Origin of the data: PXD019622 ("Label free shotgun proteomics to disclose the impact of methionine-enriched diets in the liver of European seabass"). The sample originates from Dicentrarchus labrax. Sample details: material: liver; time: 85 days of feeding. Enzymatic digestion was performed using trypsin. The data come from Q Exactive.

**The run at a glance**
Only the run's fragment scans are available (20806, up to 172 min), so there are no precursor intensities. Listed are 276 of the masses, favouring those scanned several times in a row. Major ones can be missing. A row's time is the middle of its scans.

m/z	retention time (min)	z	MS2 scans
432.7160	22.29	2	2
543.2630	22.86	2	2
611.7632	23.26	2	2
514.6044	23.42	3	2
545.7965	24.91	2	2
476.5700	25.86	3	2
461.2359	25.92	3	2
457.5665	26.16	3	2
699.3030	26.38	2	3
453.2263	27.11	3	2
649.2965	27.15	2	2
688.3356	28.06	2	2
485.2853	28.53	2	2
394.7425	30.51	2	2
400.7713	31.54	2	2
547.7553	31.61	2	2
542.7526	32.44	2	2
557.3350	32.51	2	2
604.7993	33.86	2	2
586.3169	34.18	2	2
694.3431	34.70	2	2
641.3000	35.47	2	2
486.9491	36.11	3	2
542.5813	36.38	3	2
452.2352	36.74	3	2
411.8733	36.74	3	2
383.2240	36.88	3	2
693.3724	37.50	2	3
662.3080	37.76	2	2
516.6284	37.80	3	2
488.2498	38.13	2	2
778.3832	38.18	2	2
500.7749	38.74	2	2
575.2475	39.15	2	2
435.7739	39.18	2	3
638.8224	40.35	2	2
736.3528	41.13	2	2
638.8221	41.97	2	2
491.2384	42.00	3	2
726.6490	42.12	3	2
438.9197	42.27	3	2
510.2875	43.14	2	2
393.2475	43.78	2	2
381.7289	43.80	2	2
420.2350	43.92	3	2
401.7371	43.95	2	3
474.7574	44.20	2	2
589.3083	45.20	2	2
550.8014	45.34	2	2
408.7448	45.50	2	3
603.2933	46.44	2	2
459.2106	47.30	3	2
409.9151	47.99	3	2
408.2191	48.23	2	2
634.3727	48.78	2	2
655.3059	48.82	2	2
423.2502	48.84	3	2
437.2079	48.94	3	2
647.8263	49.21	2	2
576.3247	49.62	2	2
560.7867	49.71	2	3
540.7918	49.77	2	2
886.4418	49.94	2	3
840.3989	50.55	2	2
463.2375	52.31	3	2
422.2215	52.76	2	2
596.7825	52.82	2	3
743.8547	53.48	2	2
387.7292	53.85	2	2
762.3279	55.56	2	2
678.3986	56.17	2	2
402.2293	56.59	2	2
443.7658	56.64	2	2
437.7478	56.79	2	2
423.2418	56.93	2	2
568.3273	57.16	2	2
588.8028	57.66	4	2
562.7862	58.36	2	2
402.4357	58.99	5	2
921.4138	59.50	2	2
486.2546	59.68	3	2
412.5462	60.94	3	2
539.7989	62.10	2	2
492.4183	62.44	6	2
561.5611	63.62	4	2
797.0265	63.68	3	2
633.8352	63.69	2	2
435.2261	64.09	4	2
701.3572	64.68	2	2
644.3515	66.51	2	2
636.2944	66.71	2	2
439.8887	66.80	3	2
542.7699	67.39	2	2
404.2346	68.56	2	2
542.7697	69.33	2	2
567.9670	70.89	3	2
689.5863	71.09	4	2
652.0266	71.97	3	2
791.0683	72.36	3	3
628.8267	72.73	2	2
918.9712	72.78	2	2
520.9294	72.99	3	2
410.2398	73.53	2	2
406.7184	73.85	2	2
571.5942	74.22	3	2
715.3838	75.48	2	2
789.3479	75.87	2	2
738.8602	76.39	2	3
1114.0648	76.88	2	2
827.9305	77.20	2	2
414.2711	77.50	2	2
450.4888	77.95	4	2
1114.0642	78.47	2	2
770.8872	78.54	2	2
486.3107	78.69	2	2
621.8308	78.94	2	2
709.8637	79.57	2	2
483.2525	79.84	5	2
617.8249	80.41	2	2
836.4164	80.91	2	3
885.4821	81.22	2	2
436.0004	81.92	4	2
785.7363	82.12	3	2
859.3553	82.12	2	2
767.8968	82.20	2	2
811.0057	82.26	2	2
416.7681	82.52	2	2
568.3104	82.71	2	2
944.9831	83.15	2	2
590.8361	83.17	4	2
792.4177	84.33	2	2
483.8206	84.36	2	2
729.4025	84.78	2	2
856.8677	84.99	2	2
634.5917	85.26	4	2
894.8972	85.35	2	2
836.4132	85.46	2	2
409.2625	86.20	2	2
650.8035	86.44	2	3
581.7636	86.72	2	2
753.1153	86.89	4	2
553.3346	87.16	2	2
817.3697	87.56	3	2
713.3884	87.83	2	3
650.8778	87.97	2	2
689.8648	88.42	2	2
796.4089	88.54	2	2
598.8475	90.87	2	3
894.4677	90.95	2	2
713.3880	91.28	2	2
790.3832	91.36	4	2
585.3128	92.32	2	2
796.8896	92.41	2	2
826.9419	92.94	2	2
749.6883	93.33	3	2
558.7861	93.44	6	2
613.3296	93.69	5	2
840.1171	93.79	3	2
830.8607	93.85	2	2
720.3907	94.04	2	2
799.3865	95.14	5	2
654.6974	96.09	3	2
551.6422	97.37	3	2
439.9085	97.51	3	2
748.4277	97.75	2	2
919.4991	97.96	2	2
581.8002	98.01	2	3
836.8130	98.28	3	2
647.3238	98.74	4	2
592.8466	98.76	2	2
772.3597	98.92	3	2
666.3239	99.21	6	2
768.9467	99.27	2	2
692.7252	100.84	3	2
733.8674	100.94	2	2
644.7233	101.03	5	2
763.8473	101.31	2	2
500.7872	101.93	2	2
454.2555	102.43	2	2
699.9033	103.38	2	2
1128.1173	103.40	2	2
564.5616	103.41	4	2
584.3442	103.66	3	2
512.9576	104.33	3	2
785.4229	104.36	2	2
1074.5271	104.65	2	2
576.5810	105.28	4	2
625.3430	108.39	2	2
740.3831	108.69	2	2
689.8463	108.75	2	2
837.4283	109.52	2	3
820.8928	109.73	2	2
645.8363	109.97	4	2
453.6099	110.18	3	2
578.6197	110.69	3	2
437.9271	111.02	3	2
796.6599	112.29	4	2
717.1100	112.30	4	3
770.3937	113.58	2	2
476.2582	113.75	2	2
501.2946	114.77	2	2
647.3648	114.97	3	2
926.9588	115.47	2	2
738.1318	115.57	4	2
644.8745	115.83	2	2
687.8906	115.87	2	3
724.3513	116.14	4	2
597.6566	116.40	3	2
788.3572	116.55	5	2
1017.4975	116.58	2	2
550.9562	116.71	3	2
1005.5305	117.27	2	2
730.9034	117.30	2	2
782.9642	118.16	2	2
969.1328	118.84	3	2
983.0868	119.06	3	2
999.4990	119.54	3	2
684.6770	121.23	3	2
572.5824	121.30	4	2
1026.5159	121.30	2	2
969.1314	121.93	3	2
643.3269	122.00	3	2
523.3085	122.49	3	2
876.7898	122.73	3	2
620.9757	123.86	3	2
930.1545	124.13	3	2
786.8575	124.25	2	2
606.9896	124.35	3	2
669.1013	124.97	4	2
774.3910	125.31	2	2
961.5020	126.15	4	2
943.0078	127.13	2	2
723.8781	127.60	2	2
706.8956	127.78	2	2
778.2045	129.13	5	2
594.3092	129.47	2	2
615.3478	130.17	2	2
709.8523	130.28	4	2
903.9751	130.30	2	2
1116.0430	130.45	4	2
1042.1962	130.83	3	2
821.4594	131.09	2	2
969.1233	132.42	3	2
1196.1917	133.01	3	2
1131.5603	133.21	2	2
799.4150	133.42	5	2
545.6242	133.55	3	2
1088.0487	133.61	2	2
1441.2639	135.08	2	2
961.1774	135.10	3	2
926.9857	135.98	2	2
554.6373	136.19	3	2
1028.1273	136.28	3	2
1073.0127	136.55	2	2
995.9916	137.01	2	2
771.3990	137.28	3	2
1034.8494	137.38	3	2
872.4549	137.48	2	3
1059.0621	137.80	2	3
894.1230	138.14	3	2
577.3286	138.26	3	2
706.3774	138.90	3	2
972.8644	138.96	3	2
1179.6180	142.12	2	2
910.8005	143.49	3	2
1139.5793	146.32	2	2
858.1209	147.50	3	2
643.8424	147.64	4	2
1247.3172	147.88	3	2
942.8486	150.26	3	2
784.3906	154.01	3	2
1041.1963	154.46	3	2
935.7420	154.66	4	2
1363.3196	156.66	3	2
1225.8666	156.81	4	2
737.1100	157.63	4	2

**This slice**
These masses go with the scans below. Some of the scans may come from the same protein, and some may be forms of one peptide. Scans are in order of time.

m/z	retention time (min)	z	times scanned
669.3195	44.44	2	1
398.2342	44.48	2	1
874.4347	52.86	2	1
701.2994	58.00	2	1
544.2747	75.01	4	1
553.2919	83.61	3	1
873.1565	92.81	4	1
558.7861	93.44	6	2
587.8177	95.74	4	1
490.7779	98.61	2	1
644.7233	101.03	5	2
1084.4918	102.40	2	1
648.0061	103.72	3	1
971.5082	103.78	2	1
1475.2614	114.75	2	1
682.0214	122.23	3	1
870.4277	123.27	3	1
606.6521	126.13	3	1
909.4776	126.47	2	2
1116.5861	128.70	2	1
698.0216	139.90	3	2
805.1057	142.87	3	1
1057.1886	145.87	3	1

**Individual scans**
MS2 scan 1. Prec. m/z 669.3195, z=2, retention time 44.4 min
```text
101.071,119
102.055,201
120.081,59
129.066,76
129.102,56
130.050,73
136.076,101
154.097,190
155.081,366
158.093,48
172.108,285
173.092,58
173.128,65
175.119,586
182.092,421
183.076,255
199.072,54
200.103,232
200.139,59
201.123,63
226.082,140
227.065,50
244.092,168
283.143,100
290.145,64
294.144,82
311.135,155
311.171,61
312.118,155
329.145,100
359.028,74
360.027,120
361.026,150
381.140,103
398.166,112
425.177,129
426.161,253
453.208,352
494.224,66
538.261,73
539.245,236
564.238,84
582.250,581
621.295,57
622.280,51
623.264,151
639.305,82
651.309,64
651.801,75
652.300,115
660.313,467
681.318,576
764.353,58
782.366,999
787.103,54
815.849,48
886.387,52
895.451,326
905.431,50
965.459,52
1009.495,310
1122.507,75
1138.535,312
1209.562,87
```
Assignments:
175.119  y(1) +R
290.145  y(2) +D
453.208  y(3) +Y
582.250  y(4) +E
681.318  y(5) +V
782.366  y(6) +T
895.451  y(7) +L
1009.495  y(8) +N
1138.535  y(9) +E
1209.562  y(10) +A
200.103  b(2) +QA
329.145  b(3) +E
158.093  y(1)-NH3
564.238  y(4)-H2O
764.353  y(6)-H2O
182.092  b(2)-H2O
183.076  b(2)-NH3
311.135  b(3)-H2O
312.118  b(3)-NH3
425.177  b(4)-H2O
426.161  b(4)-NH3
538.261  b(5)-H2O
539.245  b(5)-NH3
639.305  b(6)-H2O
101.071  a(1)
172.108  a(2)
660.313  precursor-H2O²⁺
173.128  internal TV-CO
201.123  internal TV
226.082  internal EN-H2O
244.092  internal EN
102.055  imm(E)
136.076  imm(Y)
Candidates:
  QAENLTVEYDR | 99%
Source protein: Endoplasmic reticulum transmembrane protein (bcap31, A0A8P4G088)

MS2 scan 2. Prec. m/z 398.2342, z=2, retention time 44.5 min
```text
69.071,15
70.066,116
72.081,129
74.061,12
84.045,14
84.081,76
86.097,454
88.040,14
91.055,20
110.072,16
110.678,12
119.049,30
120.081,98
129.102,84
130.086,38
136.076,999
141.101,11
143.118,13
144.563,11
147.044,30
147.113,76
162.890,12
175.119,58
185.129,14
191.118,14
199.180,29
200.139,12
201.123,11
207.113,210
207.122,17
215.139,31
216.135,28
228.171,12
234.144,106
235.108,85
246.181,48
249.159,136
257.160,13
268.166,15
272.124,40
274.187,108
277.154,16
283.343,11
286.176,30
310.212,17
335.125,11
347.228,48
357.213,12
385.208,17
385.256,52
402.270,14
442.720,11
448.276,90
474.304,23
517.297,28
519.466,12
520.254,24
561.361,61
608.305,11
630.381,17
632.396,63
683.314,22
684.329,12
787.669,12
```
Assignments:
147.113  y(1) +K
234.144  y(2) +S
347.228  y(3) +L
448.276  y(4) +T
561.361  y(5) +I
632.396  y(6) +A
235.108  b(2) +YA
129.102  y(1)-H2O
130.086  y(1)-NH3
216.135  y(2)-H2O
207.113  a(2)
185.129  internal AI
201.123  internal LS
215.139  internal IT
268.166  internal AIT-H2O
286.176  internal AIT
74.061  imm(T)
84.081  imm(K-NH3)
86.097  imm(L/I)
136.076  imm(Y)
Candidates:
  YAITLSK | 98%
Source protein: Epsin 1a (epn1a, A0A8P4KFS4)

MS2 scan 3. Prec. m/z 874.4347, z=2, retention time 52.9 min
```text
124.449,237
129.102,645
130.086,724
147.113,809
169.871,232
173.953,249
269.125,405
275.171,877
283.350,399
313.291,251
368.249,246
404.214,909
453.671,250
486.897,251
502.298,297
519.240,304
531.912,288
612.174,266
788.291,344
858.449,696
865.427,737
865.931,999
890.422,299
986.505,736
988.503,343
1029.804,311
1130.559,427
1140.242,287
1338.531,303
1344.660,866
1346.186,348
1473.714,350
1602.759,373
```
Assignments:
147.113  y(1) +K
275.171  y(3) +GA
404.214  y(4) +E
519.240  y(5) +D
890.422  y(9)
858.449  b(7)
986.505  b(8) +Q
1130.559  b(10) +SG
1344.660  b(12) +VD
1473.714  b(13) +E
129.102  y(1)-H2O
130.086  y(1)-NH3
269.125  b(2)-NH3
865.427  precursor-H2O²⁺
865.931  precursor-NH3²⁺
Candidates:
  ERVC[Carbamidomethyl]SLIQSGVDEGAK | 90%
Source protein: Methylmalonate-semialdehyde/malonate-semialdehyde dehydrogenase [acylating], mitochondrial (A0A8C4EXU7)

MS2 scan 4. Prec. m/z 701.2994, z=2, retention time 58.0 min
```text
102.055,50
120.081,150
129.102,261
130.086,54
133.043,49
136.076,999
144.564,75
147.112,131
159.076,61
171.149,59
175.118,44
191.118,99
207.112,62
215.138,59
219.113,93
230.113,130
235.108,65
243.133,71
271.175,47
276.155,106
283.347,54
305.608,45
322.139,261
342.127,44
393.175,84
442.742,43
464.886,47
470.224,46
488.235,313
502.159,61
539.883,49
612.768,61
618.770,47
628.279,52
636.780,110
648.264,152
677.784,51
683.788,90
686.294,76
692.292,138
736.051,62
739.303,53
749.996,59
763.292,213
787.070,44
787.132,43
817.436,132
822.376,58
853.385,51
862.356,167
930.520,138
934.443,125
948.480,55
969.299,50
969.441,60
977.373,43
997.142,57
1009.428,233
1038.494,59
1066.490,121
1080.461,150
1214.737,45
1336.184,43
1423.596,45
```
Assignments:
147.112  y(1) +K
276.155  y(2) +E
488.235  y(4) +PD
648.264  y(5) +C[Carbamidomethyl]
763.292  y(6) +D
862.356  y(7) +V
1009.428  y(8) +F
1080.461  y(9) +A
159.076  b(2) +TG
322.139  b(3) +Y
393.175  b(4) +A
129.102  y(1)-H2O
130.086  y(1)-NH3
470.224  y(4)-H2O
692.292  precursor-H2O²⁺
191.118  internal AF-CO
207.112  internal YA-CO
219.113  internal AF
235.108  internal YA
342.127  internal PDE
502.159  internal C[Carbamidomethyl]PDE
102.055  imm(E)
120.081  imm(F)
133.043  imm(C(cam))
136.076  imm(Y)
Candidates:
  TGYAFVDC[Carbamidomethyl]PDEK | 90%
Source protein: Insulin-like growth factor 2 mRNA binding protein 3 (igf2bp3, A0A8C4EHL6)

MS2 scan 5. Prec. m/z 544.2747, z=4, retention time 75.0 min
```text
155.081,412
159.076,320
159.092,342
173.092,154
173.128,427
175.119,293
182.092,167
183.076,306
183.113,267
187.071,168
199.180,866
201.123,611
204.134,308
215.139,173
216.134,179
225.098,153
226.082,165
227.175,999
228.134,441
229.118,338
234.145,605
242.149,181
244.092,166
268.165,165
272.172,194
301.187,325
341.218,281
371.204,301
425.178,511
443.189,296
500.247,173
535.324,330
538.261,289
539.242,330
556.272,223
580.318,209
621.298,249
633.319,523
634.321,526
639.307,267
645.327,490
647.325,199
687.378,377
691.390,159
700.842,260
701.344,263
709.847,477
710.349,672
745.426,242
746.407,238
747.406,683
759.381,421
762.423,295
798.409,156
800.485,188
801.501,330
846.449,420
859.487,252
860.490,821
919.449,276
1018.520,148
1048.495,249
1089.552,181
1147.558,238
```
Assignments:
234.145  y(2) +SK
371.204  y(3) +H
500.247  y(4) +E
645.327  y(10)²⁺
709.847  y(11)²⁺ +E
759.381  y(12)²⁺ +V
443.189  b(4)
556.272  b(5) +L
1048.495  b(9)
216.134  y(2)-H2O
700.842  y(11)-H2O²⁺
182.092  b(2)-H2O
183.076  b(2)-NH3
425.178  b(4)-H2O
538.261  b(5)-H2O
539.242  b(5)-NH3
639.307  b(6)-H2O
701.344  y(11)-H2O²⁺ isotope
710.349  y(11)²⁺ isotope
Candidates:
  QAENLTVEYDRLLEEHSK | 99%
Source protein: Endoplasmic reticulum transmembrane protein (bcap31, A0A8P4G088)

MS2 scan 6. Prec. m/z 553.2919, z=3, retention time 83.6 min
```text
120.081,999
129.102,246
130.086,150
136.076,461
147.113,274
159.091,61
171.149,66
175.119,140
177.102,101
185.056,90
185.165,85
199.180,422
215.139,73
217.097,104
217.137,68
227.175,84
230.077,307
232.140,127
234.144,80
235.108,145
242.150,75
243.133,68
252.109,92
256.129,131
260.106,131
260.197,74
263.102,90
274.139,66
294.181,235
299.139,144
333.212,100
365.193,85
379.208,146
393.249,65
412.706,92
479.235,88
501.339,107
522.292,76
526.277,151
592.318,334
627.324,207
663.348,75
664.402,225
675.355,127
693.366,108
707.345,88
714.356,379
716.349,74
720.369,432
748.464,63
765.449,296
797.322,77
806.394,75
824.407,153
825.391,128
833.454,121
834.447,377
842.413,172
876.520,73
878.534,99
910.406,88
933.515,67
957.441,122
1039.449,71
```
Assignments:
147.113  y(1) +K
294.181  y(2) +F
393.249  y(3) +V
522.292  y(4) +E
748.464  y(6) +LI
876.520  y(7) +Q
716.349  y(11)²⁺
227.175  b(2) +II
910.406  b(7)
129.102  y(1)-H2O
130.086  y(1)-NH3
707.345  y(11)-H2O²⁺
199.180  a(2)
379.208  internal HQL
120.081  imm(F)
Candidates:
  IIEEC[Carbamidomethyl]HQLIEVFK | 98%
Source protein: Cytochrome P450 2K1 (A0A8P4KGN5)
Likely also present: GGHINLTMLGAMQVSK (3+), giving y(2) 234.144, b(3) 252.109, y(3) 333.212, b(4) 365.193, b(5) 479.235, b(6) 592.318, y(6) 663.348, b(7) 693.366, y(7) 720.369, b(8) 824.407, y(8) 833.454

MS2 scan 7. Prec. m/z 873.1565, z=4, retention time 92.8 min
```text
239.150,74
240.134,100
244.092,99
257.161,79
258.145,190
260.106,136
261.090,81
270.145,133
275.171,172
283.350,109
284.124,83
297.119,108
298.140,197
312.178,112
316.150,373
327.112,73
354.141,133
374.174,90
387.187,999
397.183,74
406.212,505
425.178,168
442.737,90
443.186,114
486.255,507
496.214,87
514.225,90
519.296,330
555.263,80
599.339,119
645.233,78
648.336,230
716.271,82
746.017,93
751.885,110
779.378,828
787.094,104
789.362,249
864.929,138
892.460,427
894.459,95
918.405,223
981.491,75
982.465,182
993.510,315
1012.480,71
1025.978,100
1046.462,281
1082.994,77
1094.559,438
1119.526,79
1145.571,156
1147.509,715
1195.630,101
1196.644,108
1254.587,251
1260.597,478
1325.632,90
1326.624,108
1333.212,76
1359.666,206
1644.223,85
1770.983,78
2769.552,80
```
Assignments:
275.171  y(2) +QK
406.212  y(3) +M
519.296  y(4) +I
648.336  y(5) +E
779.378  y(6) +M
892.460  y(7) +I
993.510  y(8) +T
1094.559  y(9) +T
1254.587  y(10) +C[Carbamidomethyl]
1325.632  y(11) +A
244.092  b(2) +EN
443.186  b(5) +AGA
514.225  b(6) +A
981.491  b(10)
1195.630  b(12) +TI
982.465  b(19)²⁺
1025.978  b(20)²⁺ +S
1082.994  b(21)²⁺ +N
746.017  b(22)³⁺ +A
257.161  y(2)-H2O
258.145  y(2)-NH3
297.119  b(3)-H2O
354.141  b(4)-H2O
425.178  b(5)-H2O
496.214  b(6)-H2O
751.885  b(15)-H2O²⁺
864.929  b(17)-H2O²⁺
260.106  internal MQ
261.090  internal ME
284.124  internal PEG
374.174  internal IME
645.233  internal PEGC[Carbamidomethyl]SN
1196.644  b(12) isotope
1326.624  y(11) isotope
Candidates:
  ENAGAAEKPITIHSTPEGC[Carbamidomethyl]SNAC[Carbamidomethyl]TTIMEIMQK | 99%
Source protein: Insulin-like growth factor 2 mRNA binding protein 3 (igf2bp3, A0A8C4EHL6)

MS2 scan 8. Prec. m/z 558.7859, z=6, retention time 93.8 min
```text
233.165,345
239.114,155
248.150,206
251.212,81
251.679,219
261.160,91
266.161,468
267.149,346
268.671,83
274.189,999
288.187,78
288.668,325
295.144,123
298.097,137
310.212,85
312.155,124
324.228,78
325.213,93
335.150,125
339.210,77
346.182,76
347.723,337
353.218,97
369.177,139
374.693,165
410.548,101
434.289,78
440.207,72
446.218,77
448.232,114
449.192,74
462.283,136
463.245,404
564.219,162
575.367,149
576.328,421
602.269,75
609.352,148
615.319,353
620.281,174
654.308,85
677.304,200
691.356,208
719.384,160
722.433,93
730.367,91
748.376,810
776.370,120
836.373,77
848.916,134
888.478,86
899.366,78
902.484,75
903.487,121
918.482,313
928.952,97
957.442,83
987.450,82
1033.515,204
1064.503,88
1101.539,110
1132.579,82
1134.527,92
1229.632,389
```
Assignments:
463.245  y(3) +C[Carbamidomethyl]RK
576.328  y(4) +I
288.668  y(4)²⁺
691.356  y(5) +D
346.182  y(5)²⁺
748.376  y(6) +G
374.693  y(6)²⁺
918.482  y(8) +GI
1033.515  y(9) +D
1132.579  y(10) +V
1229.632  y(11) +P
615.319  y(11)²⁺
410.548  y(11)³⁺
848.916  y(15)²⁺
1064.503  y(20)²⁺
266.161  b(2) +HK
462.283  b(4) +PV
575.367  b(5) +L
288.187  b(5)²⁺
722.433  b(6) +F
446.218  y(3)-NH3
730.367  y(6)-H2O
248.150  b(2)-H2O
902.484  b(17)-H2O²⁺
434.289  a(4)
233.165  internal LF-CO
239.114  internal TH
261.160  internal LF
267.149  internal FF-CO
295.144  internal FF
298.097  internal C[Carbamidomethyl]H
310.212  internal PVL
312.155  internal PVD
369.177  internal PVDG
Candidates:
  HKPVLFFLTHGESSAGLC[Carbamidomethyl]HPVDGIGDIC[Carbamidomethyl]RK | 90%
Source protein: Alanine--glyoxylate aminotransferase (A0A8C4EA06)

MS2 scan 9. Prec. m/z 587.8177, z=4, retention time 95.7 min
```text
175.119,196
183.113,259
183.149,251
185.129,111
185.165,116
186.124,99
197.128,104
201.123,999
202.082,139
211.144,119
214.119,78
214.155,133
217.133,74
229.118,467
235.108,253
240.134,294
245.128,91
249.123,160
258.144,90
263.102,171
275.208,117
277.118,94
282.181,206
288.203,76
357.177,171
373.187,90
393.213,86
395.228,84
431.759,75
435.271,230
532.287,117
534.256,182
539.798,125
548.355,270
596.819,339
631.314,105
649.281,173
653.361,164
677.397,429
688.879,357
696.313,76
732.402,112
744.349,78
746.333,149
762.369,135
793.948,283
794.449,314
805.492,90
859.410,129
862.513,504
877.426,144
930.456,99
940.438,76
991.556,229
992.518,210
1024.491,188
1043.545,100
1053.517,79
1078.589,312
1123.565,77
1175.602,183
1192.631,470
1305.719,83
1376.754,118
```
Assignments:
175.119  y(1) +R
288.203  y(2) +L
435.271  y(3) +F
548.355  y(4) +I
677.397  y(5) +E
805.492  y(6) +K
862.513  y(7) +G
431.759  y(7)²⁺
991.556  y(8) +E
1078.589  y(9) +S
539.798  y(9)²⁺
1192.631  y(10) +N
596.819  y(10)²⁺
1305.719  y(11) +I
653.361  y(11)²⁺
1376.754  y(12) +A
688.879  y(12)²⁺
793.948  y(14)²⁺ +PI
229.118  b(2) +ID
762.369  b(6)
1043.545  b(9) +PIA
1175.602  y(10)-NH3
744.349  b(6)-H2O
201.123  a(2)
183.149  internal PI-CO
185.129  internal IA
186.124  internal GK
202.082  internal NS
211.144  internal PI
235.108  internal DF-CO
240.134  internal EK-H2O
249.123  internal FE-CO
258.144  internal EK
263.102  internal DF
277.118  internal FE
282.181  internal PIA
534.256  internal FEKE
794.449  y(14)²⁺ isotope
Candidates:
  IDFEKEPIAINSEGKEIFLR | 99%
Source protein: Cytoplasmic aconitate hydratase (A0A8C4E7S4)
Likely also present: DIQIVNSPYSIHFTK (3+), giving b(3) 357.177, y(3) 395.228, y(4) 532.287, y(6) 732.402, y(8) 992.518

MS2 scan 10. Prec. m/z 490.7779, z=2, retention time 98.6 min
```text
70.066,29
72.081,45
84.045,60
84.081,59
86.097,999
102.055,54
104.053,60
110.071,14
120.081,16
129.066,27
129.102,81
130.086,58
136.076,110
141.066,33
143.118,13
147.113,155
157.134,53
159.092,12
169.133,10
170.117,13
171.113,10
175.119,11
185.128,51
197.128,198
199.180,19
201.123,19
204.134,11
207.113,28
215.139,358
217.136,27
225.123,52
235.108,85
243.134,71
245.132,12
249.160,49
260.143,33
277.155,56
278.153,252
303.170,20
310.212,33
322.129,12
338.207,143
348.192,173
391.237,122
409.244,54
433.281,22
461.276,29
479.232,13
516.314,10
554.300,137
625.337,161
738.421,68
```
Assignments:
147.113  y(1) +K
278.153  y(2) +M
391.237  y(3) +I
554.300  y(4) +Y
625.337  y(5) +A
738.421  y(6) +L
243.134  b(2) +EL
129.102  y(1)-H2O
130.086  y(1)-NH3
260.143  y(2)-H2O
225.123  b(2)-H2O
338.207  b(3)-H2O
409.244  b(4)-H2O
102.055  a(1)
215.139  a(2)
157.134  internal LA-CO
185.128  internal LA
207.113  internal AY-CO
217.136  internal IM-CO
235.108  internal AY
245.132  internal IM
249.160  internal YI-CO
277.155  internal YI
348.192  internal LAY
461.276  internal LLAY
479.232  internal AYIM
84.045  imm(E-H2O)
84.081  imm(K-NH3)
86.097  imm(L/I)
104.053  imm(M)
136.076  imm(Y)
Candidates:
  ELLAYIMK | 99%
Source protein: Alanine--glyoxylate aminotransferase (A0A8C4EA06)

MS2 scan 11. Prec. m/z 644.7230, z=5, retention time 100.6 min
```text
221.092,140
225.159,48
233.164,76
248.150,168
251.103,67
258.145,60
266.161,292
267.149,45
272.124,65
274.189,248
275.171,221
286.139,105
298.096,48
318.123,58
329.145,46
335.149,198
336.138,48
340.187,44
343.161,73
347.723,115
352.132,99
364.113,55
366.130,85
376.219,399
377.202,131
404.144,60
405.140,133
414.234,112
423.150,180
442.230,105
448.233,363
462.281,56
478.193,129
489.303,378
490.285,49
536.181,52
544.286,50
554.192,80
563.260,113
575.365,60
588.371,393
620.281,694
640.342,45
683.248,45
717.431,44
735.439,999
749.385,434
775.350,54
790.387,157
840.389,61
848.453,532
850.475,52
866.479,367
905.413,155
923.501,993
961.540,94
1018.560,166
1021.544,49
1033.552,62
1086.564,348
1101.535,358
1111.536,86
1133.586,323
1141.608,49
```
Against scan 8, the neutral mass is about 128.09 Da lighter. Shared peaks include that scan's b(2), b(4) and b(5). Shifted by that mass: that scan's y(3) to 335.149 (y(2) here), y(4) to 448.233 (y(3) here), y(5) to 563.260 (y(4) here), y(6) to 620.281 (y(5) here), y(8) to 790.387 (y(7) here).
Assignments:
335.149  y(2) +C[Carbamidomethyl]R
448.233  y(3) +I
563.260  y(4) +D
620.281  y(5) +G
790.387  y(7) +GI
905.413  y(8) +D
1101.535  y(10) +PV
266.161  b(2) +HK
462.281  b(4) +PV
575.365  b(5) +L
318.123  y(2)-NH3
248.150  b(2)-H2O
272.124  internal VDG
286.139  internal DGI
343.161  internal DGIG
717.431  internal PVLFFL
Candidates:
  HKPVLFFLTHGESSAGLC[Carbamidomethyl]HPVDGIGDIC[Carbamidomethyl]R | 90%
Source protein: Alanine--glyoxylate aminotransferase (A0A8C4EA06)

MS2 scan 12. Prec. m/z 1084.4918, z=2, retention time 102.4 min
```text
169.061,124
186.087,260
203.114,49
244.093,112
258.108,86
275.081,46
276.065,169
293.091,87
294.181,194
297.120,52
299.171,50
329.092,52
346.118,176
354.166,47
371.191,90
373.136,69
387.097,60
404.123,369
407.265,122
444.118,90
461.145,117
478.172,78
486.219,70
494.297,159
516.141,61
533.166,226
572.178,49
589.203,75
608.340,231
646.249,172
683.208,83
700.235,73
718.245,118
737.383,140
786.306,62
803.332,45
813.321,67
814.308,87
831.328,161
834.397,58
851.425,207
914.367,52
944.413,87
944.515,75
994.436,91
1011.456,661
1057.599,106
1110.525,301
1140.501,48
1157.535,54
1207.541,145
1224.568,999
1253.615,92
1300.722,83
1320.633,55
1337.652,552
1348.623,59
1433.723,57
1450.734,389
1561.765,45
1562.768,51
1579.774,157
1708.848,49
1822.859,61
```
Assignments:
294.181  y(2) +FK
407.265  y(3) +L
494.297  y(4) +S
608.340  y(5) +N
737.383  y(6) +E
851.425  y(7) +N
1011.456  y(8) +C[Carbamidomethyl]
1110.525  y(9) +V
1224.568  y(10) +N
1337.652  y(11) +I
1450.734  y(12) +L
1579.774  y(13) +E
1822.859  y(15) +DQ
186.087  b(2) +GQ
346.118  b(3) +C[Carbamidomethyl]
461.145  b(4) +D
589.203  b(5) +Q
718.245  b(6) +E
831.328  b(7) +L
944.413  b(8) +I
1157.535  b(10) +NV
834.397  y(7)-NH3
994.436  y(8)-NH3
1207.541  y(10)-NH3
1320.633  y(11)-NH3
1561.765  y(13)-H2O
169.061  b(2)-NH3
329.092  b(3)-NH3
444.118  b(4)-NH3
572.178  b(5)-NH3
700.235  b(6)-H2O
813.321  b(7)-H2O
814.308  b(7)-NH3
1140.501  b(10)-NH3
803.332  a(7)
244.093  internal DQ
258.108  internal QE
275.081  internal C[Carbamidomethyl]N
276.065  internal C[Carbamidomethyl]D
371.191  internal QEL
373.136  internal DQE
404.123  internal QC[Carbamidomethyl]D
486.219  internal DQEL
533.166  internal C[Carbamidomethyl]DQE
1562.768  y(13)-H2O isotope
Candidates:
  GQC[Carbamidomethyl]DQELINVC[Carbamidomethyl]NENSLFK | 99%
Source protein: Clathrin heavy chain (cltca, A0A8P4G7Q3)

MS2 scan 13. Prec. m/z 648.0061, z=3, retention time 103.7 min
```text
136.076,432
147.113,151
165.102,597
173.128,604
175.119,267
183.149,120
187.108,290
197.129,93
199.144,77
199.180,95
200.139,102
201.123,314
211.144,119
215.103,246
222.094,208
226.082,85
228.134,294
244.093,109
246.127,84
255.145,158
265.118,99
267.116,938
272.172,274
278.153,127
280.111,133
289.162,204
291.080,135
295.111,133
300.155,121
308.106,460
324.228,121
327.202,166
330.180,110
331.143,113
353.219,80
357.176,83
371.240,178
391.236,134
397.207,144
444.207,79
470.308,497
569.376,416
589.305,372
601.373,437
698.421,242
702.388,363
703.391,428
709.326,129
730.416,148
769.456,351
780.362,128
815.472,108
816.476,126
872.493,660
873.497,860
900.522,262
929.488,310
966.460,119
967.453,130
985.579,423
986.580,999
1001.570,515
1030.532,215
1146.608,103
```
Assignments:
175.119  y(1) +R
272.172  y(2) +P
371.240  y(3) +V
470.308  y(4) +V
569.376  y(5) +V
698.421  y(6) +E
769.456  y(7) +A
929.488  y(8) +C[Carbamidomethyl]
1030.532  y(9) +T
201.123  b(2) +TV
444.207  b(4) +NE
255.145  y(2)-NH3
173.128  a(2)
300.155  internal AEV
357.176  internal NEL
Candidates:
  TVNELQNLTC[Carbamidomethyl]AEVVVPR | 99%
Source protein: Insulin-like growth factor 2 mRNA binding protein 3 (igf2bp3, A0A8C4EHL6)

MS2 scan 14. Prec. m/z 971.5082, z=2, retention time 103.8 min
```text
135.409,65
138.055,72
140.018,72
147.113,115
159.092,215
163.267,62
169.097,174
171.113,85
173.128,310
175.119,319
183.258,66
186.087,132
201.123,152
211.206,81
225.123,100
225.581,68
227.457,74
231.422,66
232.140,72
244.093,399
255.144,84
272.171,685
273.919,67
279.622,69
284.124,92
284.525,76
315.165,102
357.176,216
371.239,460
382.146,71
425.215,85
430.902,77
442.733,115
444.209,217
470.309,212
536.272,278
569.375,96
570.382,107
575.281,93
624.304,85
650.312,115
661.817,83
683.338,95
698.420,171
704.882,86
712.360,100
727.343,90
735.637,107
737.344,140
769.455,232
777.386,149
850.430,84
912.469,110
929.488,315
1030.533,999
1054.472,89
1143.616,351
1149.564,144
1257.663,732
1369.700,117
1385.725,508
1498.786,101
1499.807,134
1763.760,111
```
Same neutral mass as scan 13, in a different charge state and at about the same time. Recurring here: scan 13's y(2), y(3), y(4), y(5), y(6), y(7), y(8) and y(9).
Assignments:
175.119  y(1) +R
272.171  y(2) +P
371.239  y(3) +V
470.309  y(4) +V
569.375  y(5) +V
698.420  y(6) +E
769.455  y(7) +A
929.488  y(8) +C[Carbamidomethyl]
1030.533  y(9) +T
1143.616  y(10) +L
1257.663  y(11) +N
1385.725  y(12) +Q
1498.786  y(13) +L
201.123  b(2) +TV
315.165  b(3) +N
444.209  b(4) +E
912.469  b(8)
255.144  y(2)-NH3
173.128  a(2)
244.093  internal NE
357.176  internal NEL
Candidates:
  TVNELQNLTC[Carbamidomethyl]AEVVVPR | 99%
Source protein: Insulin-like growth factor 2 mRNA binding protein 3 (igf2bp3, A0A8C4EHL6)
Likely also present: KPDDWDEDM[Oxidation]DGEWEPAMISNPEYK (3+), giving y(1) 147.113, y(4) 536.272, y(5) 650.312, y(6) 737.344, y(7) 850.430, y(10) 1149.564

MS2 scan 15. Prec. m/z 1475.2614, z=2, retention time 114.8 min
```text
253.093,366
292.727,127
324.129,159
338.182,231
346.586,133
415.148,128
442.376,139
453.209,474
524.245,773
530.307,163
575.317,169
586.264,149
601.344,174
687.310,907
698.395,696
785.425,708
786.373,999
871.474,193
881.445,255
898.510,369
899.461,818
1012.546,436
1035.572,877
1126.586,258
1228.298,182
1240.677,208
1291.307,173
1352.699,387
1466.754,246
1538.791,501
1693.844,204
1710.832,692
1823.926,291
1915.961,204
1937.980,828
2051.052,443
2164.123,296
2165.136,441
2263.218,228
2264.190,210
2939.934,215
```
Assignments:
530.307  y(5)
601.344  y(6) +A
698.395  y(7) +P
785.425  y(8) +S
898.510  y(9) +I
1035.572  y(10) +H
1352.699  y(13) +TTD
1538.791  y(15) +SV
1710.832  y(17) +GD
1823.926  y(18) +L
1937.980  y(19) +N
2051.052  y(20) +L
2164.123  y(21) +L
2263.218  y(22) +V
338.182  b(3) +SIH
453.209  b(4) +D
524.245  b(5) +A
687.310  b(6) +Y
786.373  b(7) +V
899.461  b(8) +L
1012.546  b(9) +L
1126.586  b(10) +N
881.445  b(8)-H2O
1466.754  precursor-NH3²⁺
253.093  internal HD
324.129  internal HDA
2165.136  y(21) isotope
Candidates:
  SIHDAYVLLNLGDSVTTDHISPAGNIAR | 99%
Source protein: Cytoplasmic aconitate hydratase (A0A8C4E7S4)

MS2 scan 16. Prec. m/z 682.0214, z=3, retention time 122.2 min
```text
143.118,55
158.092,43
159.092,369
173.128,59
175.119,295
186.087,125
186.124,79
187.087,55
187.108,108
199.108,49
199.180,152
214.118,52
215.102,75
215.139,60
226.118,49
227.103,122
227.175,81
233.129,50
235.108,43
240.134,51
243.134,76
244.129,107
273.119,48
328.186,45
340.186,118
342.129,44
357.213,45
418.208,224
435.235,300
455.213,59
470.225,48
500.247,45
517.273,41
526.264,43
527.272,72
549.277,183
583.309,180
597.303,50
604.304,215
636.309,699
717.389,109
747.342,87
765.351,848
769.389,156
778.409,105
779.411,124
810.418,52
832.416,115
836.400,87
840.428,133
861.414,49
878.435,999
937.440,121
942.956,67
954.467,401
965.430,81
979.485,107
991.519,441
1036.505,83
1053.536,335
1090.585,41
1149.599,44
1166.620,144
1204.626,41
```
Assignments:
175.119  y(1) +R
435.235  y(3) +PY
549.277  y(4) +N
636.309  y(5) +S
765.351  y(6) +E
878.435  y(7) +L
991.519  y(8) +L
1090.585  y(9) +V
1204.626  y(10) +N
244.129  b(2) +KD
470.225  b(4) +PE
583.309  b(5) +L
769.389  b(6) +W
840.428  b(7) +A
954.467  b(8) +N
1053.536  b(9) +V
527.272  b(9)²⁺
1166.620  b(10) +L
158.092  y(1)-NH3
418.208  y(3)-NH3
747.342  y(6)-H2O
861.414  y(7)-NH3
779.411  y(13)-NH3²⁺
226.118  b(2)-H2O
227.103  b(2)-NH3
937.440  b(8)-NH3
1036.505  b(9)-NH3
1149.599  b(10)-NH3
186.087  internal AN
186.124  internal NV-CO
199.180  internal LL-CO
214.118  internal NV
215.139  internal EL-CO
227.175  internal LL
243.134  internal EL
340.186  internal PEL
342.129  internal DPE
455.213  internal DPEL
500.247  internal ELWA
526.264  internal PELW
597.303  internal PELWA
159.092  imm(W)
Candidates:
  KDPELWANVLLESNPYR | 99%
Source protein: Clathrin heavy chain (cltca, A0A8P4G7Q3)

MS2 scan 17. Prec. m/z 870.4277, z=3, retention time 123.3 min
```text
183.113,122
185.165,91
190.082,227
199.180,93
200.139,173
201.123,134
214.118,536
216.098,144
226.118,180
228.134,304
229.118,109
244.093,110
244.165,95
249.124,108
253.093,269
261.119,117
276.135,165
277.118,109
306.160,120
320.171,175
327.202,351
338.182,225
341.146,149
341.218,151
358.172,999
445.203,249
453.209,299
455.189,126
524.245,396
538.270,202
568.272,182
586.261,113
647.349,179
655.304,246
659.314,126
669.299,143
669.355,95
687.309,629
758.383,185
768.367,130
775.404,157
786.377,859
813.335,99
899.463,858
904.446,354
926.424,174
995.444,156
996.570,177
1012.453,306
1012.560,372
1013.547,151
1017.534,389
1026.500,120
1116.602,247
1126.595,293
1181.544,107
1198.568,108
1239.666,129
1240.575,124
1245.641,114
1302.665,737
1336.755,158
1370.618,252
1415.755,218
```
Against scan 15, the neutral mass is about 340.25 Da lighter. Shared peaks include scan 15's b(3), b(4), b(5), b(6), b(7), b(8) and b(10). Moved by the same mass: scan 15's y(15) to 1198.568 (y(12) here).
Assignments:
190.082  y(2) +GN
261.119  y(3) +A
358.172  y(4) +P
445.203  y(5) +S
1198.568  y(12)
1370.618  y(14) +GD
201.123  b(2) +SI
338.182  b(3) +H
453.209  b(4) +D
524.245  b(5) +A
687.309  b(6) +Y
786.377  b(7) +V
899.463  b(8) +L
1126.595  b(10) +LN
1239.666  b(11) +L
1026.500  b(19)²⁺
244.093  y(3)-NH3
341.146  y(4)-NH3
995.444  y(10)-NH3
1181.544  y(12)-NH3
183.113  b(2)-H2O
320.171  b(3)-H2O
669.299  b(6)-H2O
768.367  b(7)-H2O
659.314  a(6)
758.383  a(7)
200.139  internal LN-CO
226.118  internal PAG
228.134  internal LN
253.093  internal HD
341.218  internal LLN
455.189  internal TTDH
Candidates:
  SIHDAYVLLNLGDSVTTDHISPAGN | 90%
Source protein: Cytoplasmic aconitate hydratase (A0A8C4E7S4)

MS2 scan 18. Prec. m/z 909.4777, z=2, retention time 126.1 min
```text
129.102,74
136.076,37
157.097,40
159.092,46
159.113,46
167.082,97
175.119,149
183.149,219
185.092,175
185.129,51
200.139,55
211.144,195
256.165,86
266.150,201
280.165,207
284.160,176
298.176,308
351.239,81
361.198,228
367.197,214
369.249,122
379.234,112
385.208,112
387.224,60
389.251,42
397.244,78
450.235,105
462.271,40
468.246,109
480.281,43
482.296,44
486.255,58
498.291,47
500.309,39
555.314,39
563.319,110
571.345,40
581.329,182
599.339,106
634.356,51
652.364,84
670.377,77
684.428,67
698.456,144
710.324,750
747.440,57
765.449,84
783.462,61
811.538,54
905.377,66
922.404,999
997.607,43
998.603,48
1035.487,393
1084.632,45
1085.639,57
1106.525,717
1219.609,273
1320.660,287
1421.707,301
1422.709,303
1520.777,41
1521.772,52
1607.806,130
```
Assignments:
175.119  y(1) +R
361.198  y(2) +W
710.324  y(5) +GYE
922.404  y(7) +PD
1035.487  y(8) +I
1106.525  y(9) +A
1219.609  y(10) +I
1320.660  y(11) +T
1421.707  y(12) +T
1520.777  y(13) +V
1607.806  y(14) +S
211.144  b(2) +LP
298.176  b(3) +S
397.244  b(4) +V
498.291  b(5) +T
599.339  b(6) +T
783.462  b(8) +IA
905.377  y(7)-NH3
280.165  b(3)-H2O
379.234  b(4)-H2O
480.281  b(5)-H2O
581.329  b(6)-H2O
765.449  b(8)-H2O
183.149  a(2)
369.249  a(4)
571.345  a(6)
157.097  internal PS-CO
167.082  internal PS-H2O
185.092  internal PS
185.129  internal IA
266.150  internal PSV-H2O
284.160  internal PSV
385.208  internal PSVT
387.224  internal TTIA
486.255  internal PSVTT
136.076  imm(Y)
159.092  imm(W)
1422.709  y(12) isotope
1521.772  y(13) isotope
Candidates:
  LPSVTTIAIPDGYEWR | 99%
Source protein: Alanine--glyoxylate aminotransferase (A0A8C4EA06)
Likely also present: NIFSHDVSEFGM[Oxidation]DGSSGELPLVTIR (3+), giving y(3) 389.251, y(6) 698.456, y(7) 811.538, y(9) 997.607, y(10) 1084.632

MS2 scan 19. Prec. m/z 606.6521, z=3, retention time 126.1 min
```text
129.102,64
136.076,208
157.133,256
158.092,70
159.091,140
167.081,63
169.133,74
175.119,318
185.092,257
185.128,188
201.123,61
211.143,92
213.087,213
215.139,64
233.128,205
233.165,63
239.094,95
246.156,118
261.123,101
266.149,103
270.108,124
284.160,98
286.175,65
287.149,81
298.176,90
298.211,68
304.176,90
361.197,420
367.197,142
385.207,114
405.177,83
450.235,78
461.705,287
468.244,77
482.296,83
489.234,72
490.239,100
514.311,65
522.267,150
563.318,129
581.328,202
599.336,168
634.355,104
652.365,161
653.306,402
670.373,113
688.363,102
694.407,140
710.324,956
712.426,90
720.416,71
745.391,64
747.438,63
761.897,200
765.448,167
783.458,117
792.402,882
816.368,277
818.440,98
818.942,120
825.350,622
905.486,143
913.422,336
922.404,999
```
Same neutral mass as scan 18, in a different charge state and at about the same time. The peaks in common include that scan's b(2), b(3), b(6), b(8), y(1), y(2), y(5) and y(7).
Assignments:
175.119  y(1) +R
361.197  y(2) +W
490.239  y(3) +E
653.306  y(4) +Y
710.324  y(5) +G
825.350  y(6) +D
922.404  y(7) +P
461.705  y(7)²⁺
211.143  b(2) +LP
298.176  b(3) +S
599.336  b(6) +VTT
712.426  b(7) +I
783.458  b(8) +A
158.092  y(1)-NH3
581.328  b(6)-H2O
694.407  b(7)-H2O
765.448  b(8)-H2O
157.133  internal IA-CO
167.081  internal PS-H2O
185.092  internal PS
185.128  internal IA
201.123  internal VT
213.087  internal PD
215.139  internal TI
266.149  internal PSV-H2O
270.108  internal PDG
284.160  internal PSV
286.175  internal TIA
298.211  internal IAI
385.207  internal PSVT
136.076  imm(Y)
159.091  imm(W)
Candidates:
  LPSVTTIAIPDGYEWR | 99%
Source protein: Alanine--glyoxylate aminotransferase (A0A8C4EA06)
Likely also present: FRPLYDIPYMFEAR (3+), giving y(2) 246.156, b(2) 304.176, b(4) 514.311, y(4) 522.267, b(6) 792.402, y(6) 816.368, b(7) 905.486, y(7) 913.422

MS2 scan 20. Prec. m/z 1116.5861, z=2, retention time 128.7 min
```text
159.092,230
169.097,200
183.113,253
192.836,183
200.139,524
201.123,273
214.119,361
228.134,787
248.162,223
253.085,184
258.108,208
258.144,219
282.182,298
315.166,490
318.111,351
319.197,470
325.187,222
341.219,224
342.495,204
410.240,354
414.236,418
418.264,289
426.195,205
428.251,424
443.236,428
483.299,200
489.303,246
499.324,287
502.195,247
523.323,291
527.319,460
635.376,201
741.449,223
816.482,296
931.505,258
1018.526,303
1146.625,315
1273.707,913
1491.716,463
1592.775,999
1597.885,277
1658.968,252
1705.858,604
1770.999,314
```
Assignments:
248.162  y(2) +TK
319.197  y(3) +A
418.264  y(4) +V
489.303  y(5) +A
816.482  y(8) +VLD
931.505  y(9) +D
1491.716  y(14)
1592.775  y(15) +T
1705.858  y(16) +L
201.123  b(2) +VT
414.236  b(4) +VN
527.319  b(5) +I
741.449  b(7) +LT
183.113  b(2)-H2O
282.182  b(3)-H2O
499.324  a(5)
315.166  internal TVN
341.219  internal NIL
428.251  internal TVNI
Candidates:
  VTVNILTSDQTEDVLDAVATK | 99%
Source protein: Sorting nexin-17 (snx17, A0A8C4EUJ5)

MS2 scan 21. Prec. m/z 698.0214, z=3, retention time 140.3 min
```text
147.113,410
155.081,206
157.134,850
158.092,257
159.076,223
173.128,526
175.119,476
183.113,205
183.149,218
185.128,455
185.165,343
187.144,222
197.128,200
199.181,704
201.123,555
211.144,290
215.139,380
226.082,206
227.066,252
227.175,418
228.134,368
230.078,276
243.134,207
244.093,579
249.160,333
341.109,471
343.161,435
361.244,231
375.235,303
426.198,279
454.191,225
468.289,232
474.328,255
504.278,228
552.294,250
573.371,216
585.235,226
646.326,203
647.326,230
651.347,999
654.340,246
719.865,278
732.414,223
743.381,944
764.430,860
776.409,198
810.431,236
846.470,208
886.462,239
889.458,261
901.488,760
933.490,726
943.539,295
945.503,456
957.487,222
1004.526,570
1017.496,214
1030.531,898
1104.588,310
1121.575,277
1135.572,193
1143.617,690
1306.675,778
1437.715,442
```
Assignments:
175.119  y(1) +R
375.235  y(3) +IS
504.278  y(4) +E
651.347  y(5) +F
764.430  y(6) +I
901.488  y(7) +H
1030.531  y(8) +E
1143.617  y(9) +I
1306.675  y(10) +Y
1437.715  y(11) +M
185.128  b(2) +LA
158.092  y(1)-NH3
157.134  a(2)
343.161  internal DNL
Candidates:
  LAQDNLMYIEHIFEISR | 99%
Source protein: Astrocytic phosphoprotein PEA-15 (LOC127363990, A0A8P4GF97)

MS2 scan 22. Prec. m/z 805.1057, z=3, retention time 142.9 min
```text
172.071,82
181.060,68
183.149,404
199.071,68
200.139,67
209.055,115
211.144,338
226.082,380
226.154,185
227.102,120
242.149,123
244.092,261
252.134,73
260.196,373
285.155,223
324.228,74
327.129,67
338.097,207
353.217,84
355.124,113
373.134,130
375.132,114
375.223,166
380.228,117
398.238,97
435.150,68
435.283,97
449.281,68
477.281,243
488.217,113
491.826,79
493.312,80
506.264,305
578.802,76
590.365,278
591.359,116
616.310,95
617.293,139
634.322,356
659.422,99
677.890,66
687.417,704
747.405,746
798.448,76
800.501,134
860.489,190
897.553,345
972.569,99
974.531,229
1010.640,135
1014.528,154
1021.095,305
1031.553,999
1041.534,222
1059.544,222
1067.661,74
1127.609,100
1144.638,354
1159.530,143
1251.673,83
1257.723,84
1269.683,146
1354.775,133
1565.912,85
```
Assignments:
260.196  y(2) +LK
375.223  y(3) +D
506.264  y(4) +M
634.322  y(5) +Q
747.405  y(6) +L
860.489  y(7) +L
974.531  y(8) +N
1031.553  y(9) +G
1144.638  y(10) +L
1257.723  y(11) +L
1354.775  y(12) +P
677.890  y(12)²⁺
972.569  y(18)²⁺
1021.095  y(19)²⁺ +P
244.092  b(2) +EN
373.134  b(3) +E
1059.544  b(10)
578.802  b(11)²⁺ +P
1269.683  b(12) +L
616.310  y(5)-H2O
617.293  y(5)-NH3
1014.528  y(9)-NH3
1127.609  y(10)-NH3
226.082  b(2)-H2O
355.124  b(3)-H2O
1041.534  b(10)-H2O
1251.673  b(12)-H2O
172.071  internal GN
183.149  internal PL-CO
211.144  internal PL
226.154  internal PK
227.102  internal EP
242.149  internal LQ
252.134  internal PPG
285.155  internal LGN
324.228  internal LPL
375.132  internal QMD
380.228  internal PGPK
398.238  internal LLGN
477.281  internal PPGPK
488.217  internal LQMD
590.365  internal PGPKPL
Candidates:
  ENEPPGPKPLPLLGNLLQMDLK | 90%
Source protein: Cytochrome P450 2K1 (A0A8P4KGN5)

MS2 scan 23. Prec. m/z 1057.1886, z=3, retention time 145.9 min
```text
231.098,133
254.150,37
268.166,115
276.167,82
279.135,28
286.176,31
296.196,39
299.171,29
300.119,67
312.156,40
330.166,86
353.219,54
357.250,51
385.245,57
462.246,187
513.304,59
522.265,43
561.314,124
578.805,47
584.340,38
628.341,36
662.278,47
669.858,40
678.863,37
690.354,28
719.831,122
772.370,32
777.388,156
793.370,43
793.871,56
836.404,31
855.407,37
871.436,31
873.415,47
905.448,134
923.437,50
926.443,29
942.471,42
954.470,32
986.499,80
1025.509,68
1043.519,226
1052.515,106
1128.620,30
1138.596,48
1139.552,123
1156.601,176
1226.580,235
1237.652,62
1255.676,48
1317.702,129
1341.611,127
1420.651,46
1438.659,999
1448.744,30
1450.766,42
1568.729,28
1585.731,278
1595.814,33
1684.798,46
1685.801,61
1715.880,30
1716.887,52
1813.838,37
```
Assignments:
276.167  y(2) +TR
462.246  y(3) +W
561.314  y(4) +V
690.354  y(5) +E
777.388  y(6) +S
905.448  y(7) +Q
1052.515  y(8) +F
1139.552  y(9) +S
1226.580  y(10) +S
1341.611  y(11) +D
1438.659  y(12) +P
719.831  y(12)²⁺
1585.731  y(13) +F
793.370  y(13)²⁺
1684.798  y(14) +V
1813.838  y(15) +E
286.176  b(3) +LTA
385.245  b(4) +V
513.304  b(5) +Q
584.340  b(6) +A
873.415  b(8) +C[Carbamidomethyl]E
986.499  b(9) +L
1043.519  b(10) +G
1156.601  b(11) +L
1255.676  b(12) +V
1420.651  y(12)-H2O
268.166  b(3)-H2O
855.407  b(8)-H2O
1025.509  b(10)-H2O
1138.596  b(11)-H2O
1237.652  b(12)-H2O
357.250  a(4)
231.098  internal TE
299.171  internal AVQ
300.119  internal PDS
312.156  internal VTE-H2O
330.166  internal VTE
662.278  internal PDSSFQ
793.871  y(13)²⁺ isotope
1685.801  y(14) isotope
Candidates:
  LTAVQAC[Carbamidomethyl]ELGLVTEVFPDSSFQSEVWTR | 99%
Source protein: ACB domain-containing protein (eci2, A0A8P4KHU5)

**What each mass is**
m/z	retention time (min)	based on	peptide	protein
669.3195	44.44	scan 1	QAENLTVEYDR	bcap31
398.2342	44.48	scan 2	YAITLSK	epn1a
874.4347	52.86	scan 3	ERVC[Carbamidomethyl]SLIQSGVDEGAK	Methylmalonate-semialdehyde/malonate-semialdehyde dehydrogenase [acylating], mitochondrial (A0A8C4EXU7)
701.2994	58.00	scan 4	TGYAFVDC[Carbamidomethyl]PDEK	igf2bp3
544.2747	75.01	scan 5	QAENLTVEYDRLLEEHSK	bcap31
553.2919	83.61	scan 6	IIEEC[Carbamidomethyl]HQLIEVFK	Cytochrome P450 2K1 (A0A8P4KGN5)
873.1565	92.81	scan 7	ENAGAAEKPITIHSTPEGC[Carbamidomethyl]SNAC[Carbamidomethyl]TTIMEIMQK	igf2bp3
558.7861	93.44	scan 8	HKPVLFFLTHGESSAGLC[Carbamidomethyl]HPVDGIGDIC[Carbamidomethyl]RK	Alanine--glyoxylate aminotransferase (A0A8C4EA06)
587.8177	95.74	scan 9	IDFEKEPIAINSEGKEIFLR	Cytoplasmic aconitate hydratase (A0A8C4E7S4)
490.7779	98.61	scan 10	ELLAYIMK	Alanine--glyoxylate aminotransferase (A0A8C4EA06)
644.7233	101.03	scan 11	HKPVLFFLTHGESSAGLC[Carbamidomethyl]HPVDGIGDIC[Carbamidomethyl]R	Alanine--glyoxylate aminotransferase (A0A8C4EA06)
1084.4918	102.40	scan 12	GQC[Carbamidomethyl]DQELINVC[Carbamidomethyl]NENSLFK	cltca
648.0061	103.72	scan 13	TVNELQNLTC[Carbamidomethyl]AEVVVPR	igf2bp3
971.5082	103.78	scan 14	TVNELQNLTC[Carbamidomethyl]AEVVVPR	igf2bp3
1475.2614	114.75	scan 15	SIHDAYVLLNLGDSVTTDHISPAGNIAR	Cytoplasmic aconitate hydratase (A0A8C4E7S4)
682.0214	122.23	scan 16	KDPELWANVLLESNPYR	cltca
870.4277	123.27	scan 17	SIHDAYVLLNLGDSVTTDHISPAGN	Cytoplasmic aconitate hydratase (A0A8C4E7S4)
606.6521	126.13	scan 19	LPSVTTIAIPDGYEWR	Alanine--glyoxylate aminotransferase (A0A8C4EA06)
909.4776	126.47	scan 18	LPSVTTIAIPDGYEWR	Alanine--glyoxylate aminotransferase (A0A8C4EA06)
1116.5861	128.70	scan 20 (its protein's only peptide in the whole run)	VTVNILTSDQTEDVLDAVATK	snx17 (rests on one peptide)
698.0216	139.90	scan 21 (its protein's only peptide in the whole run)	LAQDNLMYIEHIFEISR	Astrocytic phosphoprotein PEA-15 (A0A8P4GF97) (rests on one peptide)
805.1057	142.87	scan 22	ENEPPGPKPLPLLGNLLQMDLK	Cytochrome P450 2K1 (A0A8P4KGN5)
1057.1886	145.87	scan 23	LTAVQAC[Carbamidomethyl]ELGLVTEVFPDSSFQSEVWTR	eci2

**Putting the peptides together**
- Scans 1 and 5: 2 peptides of Endoplasmic reticulum transmembrane protein (bcap31, A0A8P4G088). These scans cover residues 215-232 of its 242 residues.
- Scans 4, 7, 13 and 14: 3 peptides of Insulin-like growth factor 2 mRNA binding protein 3 (igf2bp3, A0A8C4EHL6). These scans cover residues 37-48, 234-265 and 535-551 of its 606 residues.
- Scans 6 and 22: 2 peptides of Cytochrome P450 2K1 (A0A8P4KGN5). These scans cover residues 40-61 and 158-170 of its 317 residues.
- Scans 8, 10, 11, 18 and 19: 4 peptides of Alanine--glyoxylate aminotransferase (A0A8C4EA06). These scans cover residues 183-212 and 356-379 of its 430 residues.
- Scans 9, 15 and 17: 3 peptides of Cytoplasmic aconitate hydratase (A0A8C4E7S4). These scans cover residues 584-603 and 677-704 of its 906 residues.
- Scans 12 and 16: 2 peptides of Clathrin heavy chain (cltca, A0A8P4G7Q3). These scans cover residues 924-941 and 951-967 of its 1685 residues.